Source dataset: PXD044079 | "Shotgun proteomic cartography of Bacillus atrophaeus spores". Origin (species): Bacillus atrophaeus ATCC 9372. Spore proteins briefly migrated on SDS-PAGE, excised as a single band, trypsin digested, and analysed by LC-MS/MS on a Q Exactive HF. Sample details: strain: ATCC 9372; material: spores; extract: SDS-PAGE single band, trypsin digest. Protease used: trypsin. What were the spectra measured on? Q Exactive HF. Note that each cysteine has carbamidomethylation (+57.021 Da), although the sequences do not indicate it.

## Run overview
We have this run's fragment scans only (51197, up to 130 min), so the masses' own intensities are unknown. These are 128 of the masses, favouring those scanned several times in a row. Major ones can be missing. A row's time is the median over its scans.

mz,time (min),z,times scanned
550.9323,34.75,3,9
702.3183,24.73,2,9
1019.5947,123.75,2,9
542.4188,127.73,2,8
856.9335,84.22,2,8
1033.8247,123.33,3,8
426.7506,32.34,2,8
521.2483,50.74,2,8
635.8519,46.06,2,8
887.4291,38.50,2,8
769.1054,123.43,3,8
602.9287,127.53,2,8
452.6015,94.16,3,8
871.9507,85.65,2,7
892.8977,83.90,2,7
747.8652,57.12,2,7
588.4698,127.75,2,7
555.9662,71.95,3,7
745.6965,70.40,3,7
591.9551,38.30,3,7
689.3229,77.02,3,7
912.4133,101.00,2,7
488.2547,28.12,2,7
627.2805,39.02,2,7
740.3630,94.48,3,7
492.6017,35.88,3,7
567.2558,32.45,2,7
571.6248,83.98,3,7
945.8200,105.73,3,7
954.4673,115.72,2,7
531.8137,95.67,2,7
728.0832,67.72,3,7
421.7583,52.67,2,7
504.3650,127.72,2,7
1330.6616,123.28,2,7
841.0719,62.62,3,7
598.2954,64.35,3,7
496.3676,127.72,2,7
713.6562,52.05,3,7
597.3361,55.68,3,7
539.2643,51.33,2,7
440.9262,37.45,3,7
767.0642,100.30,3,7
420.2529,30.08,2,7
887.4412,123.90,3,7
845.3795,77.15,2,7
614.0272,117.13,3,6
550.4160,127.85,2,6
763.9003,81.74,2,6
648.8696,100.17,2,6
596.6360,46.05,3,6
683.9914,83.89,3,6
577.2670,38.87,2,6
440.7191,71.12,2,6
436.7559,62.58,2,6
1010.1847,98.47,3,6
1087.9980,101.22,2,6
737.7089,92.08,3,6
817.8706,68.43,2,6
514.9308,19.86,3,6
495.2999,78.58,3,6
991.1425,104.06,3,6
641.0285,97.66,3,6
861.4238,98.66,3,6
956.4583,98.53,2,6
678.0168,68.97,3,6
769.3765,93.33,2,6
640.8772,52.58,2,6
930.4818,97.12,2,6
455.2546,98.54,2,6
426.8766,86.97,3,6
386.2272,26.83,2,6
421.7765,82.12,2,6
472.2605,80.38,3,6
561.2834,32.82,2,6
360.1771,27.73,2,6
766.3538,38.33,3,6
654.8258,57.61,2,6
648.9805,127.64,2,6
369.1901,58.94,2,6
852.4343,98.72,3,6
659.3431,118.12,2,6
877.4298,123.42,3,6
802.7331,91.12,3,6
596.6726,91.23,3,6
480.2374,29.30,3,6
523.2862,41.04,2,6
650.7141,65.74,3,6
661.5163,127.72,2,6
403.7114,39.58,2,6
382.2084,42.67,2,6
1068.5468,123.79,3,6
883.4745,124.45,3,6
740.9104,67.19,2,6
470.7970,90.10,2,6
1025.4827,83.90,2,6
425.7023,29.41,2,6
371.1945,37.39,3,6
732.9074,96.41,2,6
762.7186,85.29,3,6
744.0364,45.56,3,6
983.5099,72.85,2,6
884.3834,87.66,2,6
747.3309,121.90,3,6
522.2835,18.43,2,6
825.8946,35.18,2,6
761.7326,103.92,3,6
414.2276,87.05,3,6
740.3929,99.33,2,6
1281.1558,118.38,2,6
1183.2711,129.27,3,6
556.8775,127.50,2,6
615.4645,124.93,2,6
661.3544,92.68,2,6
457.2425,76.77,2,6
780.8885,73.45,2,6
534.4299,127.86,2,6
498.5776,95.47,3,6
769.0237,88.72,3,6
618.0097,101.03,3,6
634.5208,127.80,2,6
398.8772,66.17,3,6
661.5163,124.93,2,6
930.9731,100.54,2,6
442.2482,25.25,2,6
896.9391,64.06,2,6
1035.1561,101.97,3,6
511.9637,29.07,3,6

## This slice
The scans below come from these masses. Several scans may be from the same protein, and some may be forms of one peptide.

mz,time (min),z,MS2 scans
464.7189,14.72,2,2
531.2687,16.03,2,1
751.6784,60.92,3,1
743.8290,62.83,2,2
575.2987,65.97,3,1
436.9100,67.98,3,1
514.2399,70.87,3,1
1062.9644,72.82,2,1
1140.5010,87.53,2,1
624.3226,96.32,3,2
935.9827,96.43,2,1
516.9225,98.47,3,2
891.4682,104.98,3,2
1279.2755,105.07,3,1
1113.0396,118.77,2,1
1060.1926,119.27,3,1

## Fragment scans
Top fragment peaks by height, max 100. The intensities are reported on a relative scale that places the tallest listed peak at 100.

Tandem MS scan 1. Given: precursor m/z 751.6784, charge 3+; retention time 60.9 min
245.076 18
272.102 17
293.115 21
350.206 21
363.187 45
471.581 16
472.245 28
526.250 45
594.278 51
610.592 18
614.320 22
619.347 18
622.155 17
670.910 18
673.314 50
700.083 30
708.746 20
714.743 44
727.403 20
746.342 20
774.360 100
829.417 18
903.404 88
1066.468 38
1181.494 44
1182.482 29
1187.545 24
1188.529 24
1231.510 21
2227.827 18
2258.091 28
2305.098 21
Interpreted peaks: int(DE) 245.076 | y3 363.187 | b8(2+) 472.245 | y4 526.250 | b10(2+) 594.278 | b5 614.320 | y5 673.314 | b6 727.403 | y6 774.360 | y7 903.404 | y8 1066.468 | y9 1181.494 | b10 1187.545
Putative IDs:
1) KNKNELTDEDYETFYSEK	0.99

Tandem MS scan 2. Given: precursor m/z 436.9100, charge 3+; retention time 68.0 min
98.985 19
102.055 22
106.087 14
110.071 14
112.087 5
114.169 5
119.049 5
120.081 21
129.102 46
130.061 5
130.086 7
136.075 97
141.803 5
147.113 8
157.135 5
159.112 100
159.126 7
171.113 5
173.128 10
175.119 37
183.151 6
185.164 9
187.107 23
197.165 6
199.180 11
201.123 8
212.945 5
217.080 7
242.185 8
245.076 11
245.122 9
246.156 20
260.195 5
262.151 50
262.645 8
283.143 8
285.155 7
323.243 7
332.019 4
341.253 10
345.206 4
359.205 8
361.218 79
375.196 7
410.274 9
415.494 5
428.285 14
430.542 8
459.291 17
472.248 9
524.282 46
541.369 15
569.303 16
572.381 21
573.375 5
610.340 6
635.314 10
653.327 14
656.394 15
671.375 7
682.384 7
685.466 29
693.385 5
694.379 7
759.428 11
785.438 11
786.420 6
Interpreted peaks: imm E 102.055 | imm R-NH3 112.087 | imm Y 136.075 | int(VS-CO) 159.112 | int(SL-CO) 173.128 | y1 175.119 | int(VS) 187.107 | int(SL) 201.123 | int(DE-CO) 217.080 | b2 242.185 | int(DE) 245.076 | y2-NH3 245.122 | y2 262.151 | y4(2+) 262.645 | b3-H2O 323.243 | b3 341.253 | y3 361.218 | b4-H2O 410.274 | b4 428.285 | y4 524.282 | b5 541.369 | y5-H2O 635.314 | y5 653.327 | b6 656.394 | b7 785.438
Putative IDs:
1) KLVSLDEYVSR	0.99

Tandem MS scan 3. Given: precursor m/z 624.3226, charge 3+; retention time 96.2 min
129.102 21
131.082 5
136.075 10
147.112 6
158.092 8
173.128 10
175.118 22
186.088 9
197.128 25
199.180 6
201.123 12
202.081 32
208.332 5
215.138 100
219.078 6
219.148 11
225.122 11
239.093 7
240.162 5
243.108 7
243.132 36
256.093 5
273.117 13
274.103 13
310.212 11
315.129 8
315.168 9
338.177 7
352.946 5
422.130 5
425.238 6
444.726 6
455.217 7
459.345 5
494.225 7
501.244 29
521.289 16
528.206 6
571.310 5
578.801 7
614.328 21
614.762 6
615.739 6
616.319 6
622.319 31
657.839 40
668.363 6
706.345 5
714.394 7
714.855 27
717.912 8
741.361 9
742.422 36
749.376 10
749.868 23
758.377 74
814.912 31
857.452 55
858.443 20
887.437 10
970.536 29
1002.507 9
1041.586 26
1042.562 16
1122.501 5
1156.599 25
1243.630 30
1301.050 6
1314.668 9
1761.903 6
Interpreted peaks: imm Y 136.075 | y1-NH3 158.092 | int(IS-CO) 173.128 | y1 175.118 | int(NA) 186.088 | int(IS) 201.123 | int(SN) 202.081 | a2 215.138 | b2-H2O 225.122 | b2 243.132 | int(ASD-H2O) 256.093 | int(SNA) 273.117 | int(ASD) 274.103 | int(ISN) 315.168 | y2 338.177 | b4-H2O 425.238 | y3 501.244 | y8(2+) 521.289 | y9(2+) 578.801 | y4 614.328 | y10(2+) 622.319 | y11(2+) 657.839 | y12-NH3(2+) 706.345 | y12(2+) 714.855 | y5 742.422 | y13-H2O(2+) 749.376 | y13-NH3(2+) 749.868 | y13(2+) 758.377 | y14(2+) 814.912 | y6 857.452 | y7 970.536 | y8 1041.586 | y9 1156.599 | y10 1243.630 | y11 1314.668
Putative IDs:
1) ELISNASDAIDKIYYR	0.99

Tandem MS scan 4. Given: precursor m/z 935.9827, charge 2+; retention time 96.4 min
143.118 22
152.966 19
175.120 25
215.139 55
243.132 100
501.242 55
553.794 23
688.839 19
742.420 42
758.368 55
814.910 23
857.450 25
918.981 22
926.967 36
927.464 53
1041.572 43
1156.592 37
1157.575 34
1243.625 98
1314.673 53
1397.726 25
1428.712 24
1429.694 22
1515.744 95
Same neutral mass as scan 3, at another charge and at about the same time. The peaks in common include that scan's y5, y6, y8, y9, y10, y11, y13(2+) and y14(2+).
Interpreted peaks: y1 175.120 | a2 215.139 | b2 243.132 | y3 501.242 | y5 742.420 | y13(2+) 758.368 | y14(2+) 814.910 | y6 857.450 | precursor-H2O(2+) 926.967 | precursor-NH3(2+) 927.464 | y8 1041.572 | y9 1156.592 | y10 1243.625 | y11 1314.673 | y12 1428.712 | y13 1515.744
Putative IDs:
1) ELISNASDAIDKIYYR	0.99

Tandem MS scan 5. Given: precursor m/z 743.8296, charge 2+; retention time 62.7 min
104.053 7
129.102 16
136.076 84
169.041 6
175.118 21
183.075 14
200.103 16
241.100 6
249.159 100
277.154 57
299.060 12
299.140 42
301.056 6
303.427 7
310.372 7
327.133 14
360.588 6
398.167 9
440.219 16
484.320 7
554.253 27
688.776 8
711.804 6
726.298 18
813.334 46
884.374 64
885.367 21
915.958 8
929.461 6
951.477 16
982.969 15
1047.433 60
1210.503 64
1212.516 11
Interpreted peaks: imm Y 136.076 | y1 175.118 | a2 249.159 | b2 277.154 | int(YY-CO) 299.140 | int(YY) 327.133 | y7-H2O(2+) 398.167 | b3 440.219 | y4 554.253 | y6 726.298 | y7 813.334 | y8 884.374 | y9 1047.433 | y10 1210.503
Putative IDs:
1) YIYYASGDSYER	0.99

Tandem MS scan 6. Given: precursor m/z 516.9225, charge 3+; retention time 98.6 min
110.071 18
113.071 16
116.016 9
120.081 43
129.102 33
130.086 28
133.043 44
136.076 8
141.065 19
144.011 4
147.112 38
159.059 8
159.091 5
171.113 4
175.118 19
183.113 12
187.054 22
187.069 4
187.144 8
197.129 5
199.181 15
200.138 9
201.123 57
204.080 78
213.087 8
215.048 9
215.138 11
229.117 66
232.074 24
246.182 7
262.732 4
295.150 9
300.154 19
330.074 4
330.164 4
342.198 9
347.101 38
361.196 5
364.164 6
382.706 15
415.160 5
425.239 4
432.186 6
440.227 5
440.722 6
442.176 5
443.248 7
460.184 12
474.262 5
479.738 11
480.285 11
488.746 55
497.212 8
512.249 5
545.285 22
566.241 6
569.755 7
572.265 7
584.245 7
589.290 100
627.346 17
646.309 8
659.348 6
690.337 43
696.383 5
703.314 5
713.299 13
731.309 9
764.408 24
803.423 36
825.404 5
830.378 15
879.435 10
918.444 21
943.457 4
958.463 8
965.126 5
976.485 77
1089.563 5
Interpreted peaks: imm H 110.071 | imm F 120.081 | y1-H2O 129.102 | y1-NH3 130.086 | a1 133.043 | y1 147.112 | int(AD) 187.069 | y3(2+) 197.129 | int(DL-CO) 201.123 | a2 204.080 | int(PD) 213.087 | int(DL) 229.117 | b2 232.074 | y2 246.182 | int(ADL) 300.154 | b3 347.101 | y6(2+) 382.706 | y7(2+) 440.227 | b4-H2O 442.176 | b4 460.184 | y8-H2O(2+) 479.738 | y4 480.285 | y8(2+) 488.746 | int(PDHF) 497.212 | y9(2+) 545.285 | b10-H2O(2+) 569.755 | int(PDHFS) 584.245 | y5 627.346 | y11(2+) 659.348 | int(PDHFSF) 731.309 | y6 764.408 | y7 879.435 | y8-H2O 958.463 | y8 976.485 | y9 1089.563
Putative IDs:
1) CADLLPDHFSFVK	0.99

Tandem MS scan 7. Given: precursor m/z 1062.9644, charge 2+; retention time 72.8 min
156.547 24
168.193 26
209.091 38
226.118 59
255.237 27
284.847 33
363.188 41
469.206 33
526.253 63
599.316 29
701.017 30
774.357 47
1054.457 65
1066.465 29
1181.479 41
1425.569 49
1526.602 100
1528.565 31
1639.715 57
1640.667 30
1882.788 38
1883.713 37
Relative to scan 1, this peptide measures about 128.10 Da lighter. Recurring here: scan 1's y3, y4, y6, y8 and y9. Moved by the same mass: scan 1's b6 to 599.316 (b5 here).
Interpreted peaks: b2-NH3 226.118 | y3 363.188 | b4-NH3 469.206 | y4 526.253 | b5 599.316 | y6 774.357 | precursor-NH3(2+) 1054.457 | y8 1066.465 | y9 1181.479 | y11 1425.569 | y12 1526.602 | y13 1639.715 | y15 1882.788
Putative IDs:
1) NKNELTDEDYETFYSEK	0.99

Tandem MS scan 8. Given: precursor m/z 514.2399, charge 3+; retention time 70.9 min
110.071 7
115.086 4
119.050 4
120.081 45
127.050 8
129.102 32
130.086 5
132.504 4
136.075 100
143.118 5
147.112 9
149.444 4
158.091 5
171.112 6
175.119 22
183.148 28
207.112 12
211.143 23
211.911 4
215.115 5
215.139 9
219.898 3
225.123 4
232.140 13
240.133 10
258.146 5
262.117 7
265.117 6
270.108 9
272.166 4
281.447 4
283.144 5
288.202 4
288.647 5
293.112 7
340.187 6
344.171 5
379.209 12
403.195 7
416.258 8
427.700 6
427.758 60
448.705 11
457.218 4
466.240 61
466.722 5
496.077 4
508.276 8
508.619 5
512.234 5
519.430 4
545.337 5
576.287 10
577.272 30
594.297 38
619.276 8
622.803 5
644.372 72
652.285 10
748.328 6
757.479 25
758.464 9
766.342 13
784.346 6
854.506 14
Interpreted peaks: imm F 120.081 | imm Y 136.075 | y1-NH3 158.091 | y1 175.119 | y2-NH3 215.115 | y2 232.140 | b2-H2O 240.133 | b2 258.146 | int(YE-CO) 265.117 | y5-H2O(2+) 288.647 | int(YE) 293.112 | y3 379.209 | b3-H2O 403.195 | y4 466.240 | y5-H2O 576.287 | y5-NH3 577.272 | y5 594.297 | b5-H2O 619.276 | b6-H2O 766.342 | b6 784.346
Putative IDs:
1) EKYESFYQSFGR	0.99
Probable co-eluting peptide: GDPLEVQIR (2+), giving b3 270.108 | y2 288.202 | y3 416.258 | b5 512.234 | y5 644.372 | y7 854.506

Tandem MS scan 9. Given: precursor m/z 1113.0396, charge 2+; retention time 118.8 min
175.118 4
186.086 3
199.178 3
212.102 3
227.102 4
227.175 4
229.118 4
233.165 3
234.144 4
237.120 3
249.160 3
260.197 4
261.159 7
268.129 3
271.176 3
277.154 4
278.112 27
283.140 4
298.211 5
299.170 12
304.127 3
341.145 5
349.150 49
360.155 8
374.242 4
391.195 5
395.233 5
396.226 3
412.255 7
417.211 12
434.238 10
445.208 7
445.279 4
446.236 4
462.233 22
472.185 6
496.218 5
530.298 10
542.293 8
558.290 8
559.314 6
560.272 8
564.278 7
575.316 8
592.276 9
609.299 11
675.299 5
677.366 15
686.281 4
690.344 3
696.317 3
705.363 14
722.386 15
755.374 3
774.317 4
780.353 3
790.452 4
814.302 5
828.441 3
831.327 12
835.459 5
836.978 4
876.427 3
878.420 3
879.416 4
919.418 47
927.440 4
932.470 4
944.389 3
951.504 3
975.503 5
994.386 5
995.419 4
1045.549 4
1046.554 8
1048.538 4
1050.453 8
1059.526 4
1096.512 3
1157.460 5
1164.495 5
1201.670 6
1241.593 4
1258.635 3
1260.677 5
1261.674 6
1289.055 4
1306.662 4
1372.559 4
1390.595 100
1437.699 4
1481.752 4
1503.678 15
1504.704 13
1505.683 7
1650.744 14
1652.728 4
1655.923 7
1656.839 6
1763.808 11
Interpreted peaks: int(NA) 186.086 | int(IL-CO) 199.178 | int(PE) 227.102 | int(IL) 227.175 | int(LF-CO) 233.165 | y2 234.144 | int(LF) 261.159 | b2 278.112 | int(AIL) 298.211 | int(NAI) 299.170 | int(PEN) 341.145 | b3 349.150 | int(PFD) 360.155 | int(ILF) 374.242 | int(NAIL) 412.255 | a4 434.238 | b4-NH3 445.208 | int(AILF) 445.279 | b4 462.233 | int(PENM) 472.185 | b5-NH3 558.290 | y4 560.272 | b5 575.316 | y5 675.299 | int(PFDYY) 686.281 | b6-NH3 705.363 | b6 722.386 | b7 835.459 | y7 919.418 | y8 1050.453 | y9 1164.495 | b11 1306.662 | y11 1390.595 | y12 1503.678 | y13 1650.744 | y14 1763.808
Putative IDs:
1) YNAILFIPENMPFDYYSK	0.99

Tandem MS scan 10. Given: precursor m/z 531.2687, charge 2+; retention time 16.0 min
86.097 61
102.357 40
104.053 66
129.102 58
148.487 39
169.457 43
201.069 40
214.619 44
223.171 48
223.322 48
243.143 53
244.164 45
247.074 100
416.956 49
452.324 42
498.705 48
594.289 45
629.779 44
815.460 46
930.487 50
Interpreted peaks: imm M 104.053 | y1-H2O 129.102 | y2 244.164 | b2 247.074 | y7 815.460 | y8 930.487
Putative IDs:
1) MDETVNKPK	0.90

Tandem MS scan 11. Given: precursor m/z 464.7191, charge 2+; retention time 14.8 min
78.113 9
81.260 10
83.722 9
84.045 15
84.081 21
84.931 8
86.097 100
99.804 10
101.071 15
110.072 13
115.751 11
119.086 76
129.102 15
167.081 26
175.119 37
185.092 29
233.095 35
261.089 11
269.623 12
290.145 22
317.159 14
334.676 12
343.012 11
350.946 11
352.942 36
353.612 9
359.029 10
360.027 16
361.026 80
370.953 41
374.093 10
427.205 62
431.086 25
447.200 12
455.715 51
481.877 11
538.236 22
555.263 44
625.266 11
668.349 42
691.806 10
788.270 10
Interpreted peaks: imm E-H2O 84.045 | imm L/I 86.097 | imm Q 101.071 | imm H 110.072 | y1 175.119 | a2 233.095 | b2 261.089 | y4-NH3(2+) 269.623 | y2 290.145 | y5(2+) 334.676 | y3 427.205 | precursor-H2O(2+) 455.715 | y4-NH3 538.236 | y4 555.263 | y5 668.349
Putative IDs:
1) EMLQHDR	0.99

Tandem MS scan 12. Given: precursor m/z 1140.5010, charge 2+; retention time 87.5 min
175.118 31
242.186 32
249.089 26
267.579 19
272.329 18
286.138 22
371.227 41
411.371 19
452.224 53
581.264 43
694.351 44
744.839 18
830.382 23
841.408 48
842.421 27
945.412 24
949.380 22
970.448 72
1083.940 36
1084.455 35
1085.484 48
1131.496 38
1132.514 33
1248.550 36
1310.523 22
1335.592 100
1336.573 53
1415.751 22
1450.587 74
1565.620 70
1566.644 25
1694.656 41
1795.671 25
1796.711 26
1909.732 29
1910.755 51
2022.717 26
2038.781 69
Interpreted peaks: y1 175.118 | b2 242.186 | b3 371.227 | y3 452.224 | y4 581.264 | y5 694.351 | b7 830.382 | y6 841.408 | b8 945.412 | y7 970.448 | y17(2+) 1083.940 | y8 1085.484 | precursor-H2O(2+) 1131.496 | y9 1248.550 | b11 1310.523 | y10 1335.592 | y11 1450.587 | y12 1565.620 | y13 1694.656 | y15 1909.732 | y16 2038.781
Putative IDs:
1) IKENTEDDSYDEFLENYR	0.99

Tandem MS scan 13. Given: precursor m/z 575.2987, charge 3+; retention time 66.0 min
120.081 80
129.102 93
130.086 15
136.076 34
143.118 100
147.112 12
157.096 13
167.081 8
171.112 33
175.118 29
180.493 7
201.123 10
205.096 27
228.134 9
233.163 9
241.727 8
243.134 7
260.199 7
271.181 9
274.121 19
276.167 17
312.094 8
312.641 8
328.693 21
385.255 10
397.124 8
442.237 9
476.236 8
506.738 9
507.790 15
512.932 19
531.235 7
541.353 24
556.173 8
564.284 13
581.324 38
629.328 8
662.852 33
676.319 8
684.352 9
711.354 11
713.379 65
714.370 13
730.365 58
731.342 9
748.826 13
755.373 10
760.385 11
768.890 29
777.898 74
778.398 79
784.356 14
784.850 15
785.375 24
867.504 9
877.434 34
Interpreted peaks: imm F 120.081 | y1-H2O 129.102 | y1-NH3 130.086 | imm Y 136.076 | y1 147.112 | b2 205.096 | y2 260.199 | a3 276.167 | y9(2+) 507.790 | y11(2+) 629.328 | y13(2+) 760.385 | y8 867.504
Putative IDs:
1) FGVYNEFGAHKDVLK	0.90

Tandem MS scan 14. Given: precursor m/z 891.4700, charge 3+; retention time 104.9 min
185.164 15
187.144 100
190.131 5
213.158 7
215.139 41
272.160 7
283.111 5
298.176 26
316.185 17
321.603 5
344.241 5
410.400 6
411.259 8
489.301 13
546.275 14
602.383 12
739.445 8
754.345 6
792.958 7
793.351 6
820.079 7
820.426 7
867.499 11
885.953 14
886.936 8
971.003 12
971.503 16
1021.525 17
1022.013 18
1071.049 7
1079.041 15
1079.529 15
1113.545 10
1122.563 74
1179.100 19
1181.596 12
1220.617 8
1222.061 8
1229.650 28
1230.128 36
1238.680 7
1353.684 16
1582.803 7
Interpreted peaks: a2 187.144 | b2 215.139 | int(TGI) 272.160 | b3-H2O 298.176 | b3 316.185 | b4-H2O 411.259 | y5 489.301 | y6 602.383 | y7 739.445 | y23(3+) 820.079 | y8 867.499 | y16(2+) 885.953 | y18(2+) 971.003 | y18(2+) isotope 971.503 | y19(2+) 1021.525 | y20(2+) 1079.041 | y21-H2O(2+) 1113.545 | y21(2+) 1122.563 | y22(2+) 1179.100 | y23-H2O(2+) 1220.617 | y11 1238.680 | y12 1353.684
Putative IDs:
1) TLTISDTGIGMTKDELEQHLGTIAK	0.99

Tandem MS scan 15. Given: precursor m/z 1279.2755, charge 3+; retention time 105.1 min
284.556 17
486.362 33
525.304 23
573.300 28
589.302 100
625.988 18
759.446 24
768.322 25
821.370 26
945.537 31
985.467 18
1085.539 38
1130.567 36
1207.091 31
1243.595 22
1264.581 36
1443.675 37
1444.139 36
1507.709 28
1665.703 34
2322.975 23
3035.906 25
Interpreted peaks: y4 486.362 | b8 821.370 | y19(2+) 1085.539 | y22(2+) 1207.091 | b11 1264.581 | y26(2+) 1443.675 | y27(2+) 1507.709
Putative IDs:
1) ALGSEEAYKWESAGADGYTIEQ(deam)CEKDSVGTDIILK as its M+1 isotope	0.55
2) ALGSEEAYKWESAGADGYTIEQCEKDSVGTDIILK as its M+2 isotope	0.05
3) something unlisted	0.40
Deamidation and a 13C precursor both add about 1 Da.

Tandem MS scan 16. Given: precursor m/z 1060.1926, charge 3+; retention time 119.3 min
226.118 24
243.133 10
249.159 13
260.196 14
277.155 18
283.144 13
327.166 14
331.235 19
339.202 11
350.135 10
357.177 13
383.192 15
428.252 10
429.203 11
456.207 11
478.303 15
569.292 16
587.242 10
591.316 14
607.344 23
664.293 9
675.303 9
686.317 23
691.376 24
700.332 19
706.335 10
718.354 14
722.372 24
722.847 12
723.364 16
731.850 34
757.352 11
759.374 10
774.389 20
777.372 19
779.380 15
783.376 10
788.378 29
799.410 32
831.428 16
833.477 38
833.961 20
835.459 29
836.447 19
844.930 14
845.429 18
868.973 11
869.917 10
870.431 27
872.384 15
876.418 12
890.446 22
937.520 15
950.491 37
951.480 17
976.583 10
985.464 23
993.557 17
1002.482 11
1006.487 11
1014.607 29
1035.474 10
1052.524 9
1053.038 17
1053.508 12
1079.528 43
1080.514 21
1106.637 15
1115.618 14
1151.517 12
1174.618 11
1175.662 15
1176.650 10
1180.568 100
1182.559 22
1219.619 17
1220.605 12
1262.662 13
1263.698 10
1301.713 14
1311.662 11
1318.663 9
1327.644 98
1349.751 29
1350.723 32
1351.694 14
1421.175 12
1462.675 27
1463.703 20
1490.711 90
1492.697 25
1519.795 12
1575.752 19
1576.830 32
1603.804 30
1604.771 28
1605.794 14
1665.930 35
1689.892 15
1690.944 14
Interpreted peaks: int(PQ) 226.118 | int(EI) 243.133 | int(LY-CO) 249.159 | y2 260.196 | int(LY) 277.155 | int(PQT) 327.166 | y3 331.235 | b3 339.202 | int(GYE) 350.135 | int(PQTE) 456.207 | y4 478.303 | b5 569.292 | y5 607.344 | int(PQTEMV) 686.317 | b6 700.332 | y6 722.372 | b13-H2O(2+) 722.847 | b13(2+) 731.850 | b14-H2O(2+) 779.380 | b14(2+) 788.378 | b7 799.410 | y7 835.459 | b15(2+) 844.930 | b15(2+) isotope 845.429 | b8 870.431 | y8 950.491 | b9 985.464 | y9 1079.528 | y10 1180.568 | b21-NH3(2+) 1220.605 | y11 1327.644 | b13 1462.675 | y12 1490.711 | b14 1575.752 | y13 1603.804
Putative IDs:
1) LPQTEMVADKGYEILYFTEDIDEFAIK	0.99

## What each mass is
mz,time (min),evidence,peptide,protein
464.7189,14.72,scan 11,EMLQHDR,htpG
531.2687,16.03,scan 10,MDETVNKPK,htpG
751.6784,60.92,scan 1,KNKNELTDEDYETFYSEK,htpG
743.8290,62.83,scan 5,YIYYASGDSYER,htpG
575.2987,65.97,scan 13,FGVYNEFGAHKDVLK,htpG
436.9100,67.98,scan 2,KLVSLDEYVSR,htpG
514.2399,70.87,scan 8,EKYESFYQSFGR,htpG
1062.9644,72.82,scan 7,NKNELTDEDYETFYSEK,htpG
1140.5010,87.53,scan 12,IKENTEDDSYDEFLENYR,htpG
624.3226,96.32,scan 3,ELISNASDAIDKIYYR,htpG
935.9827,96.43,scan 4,ELISNASDAIDKIYYR,htpG
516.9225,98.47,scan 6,CADLLPDHFSFVK,htpG
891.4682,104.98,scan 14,TLTISDTGIGMTKDELEQHLGTIAK,htpG
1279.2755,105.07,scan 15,ALGSEEAYKWESAGADGYTIEQ(deam)CEKDSVGTDIILK as its M+1 isotope (uncertain),"htpG, if the peptide is right"
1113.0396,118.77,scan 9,YNAILFIPENMPFDYYSK,htpG
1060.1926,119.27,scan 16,LPQTEMVADKGYEILYFTEDIDEFAIK,htpG

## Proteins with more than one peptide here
- Scans 1, 2, 3, 4, 5, 6, 7, 8, 9, 10, 11, 12, 13, 14 and 16: 14 peptides of Chaperone protein HtpG (htpG, A0ABN3ZK14). These scans cover residues 31-46, 72-96, 173-190, 208-216, 241-258, 279-296, 315-327, 342-348, 374-385, 389-403, 415-425, 432-443 and 447-473 of its 626 residues. Scan 15 may belong here too.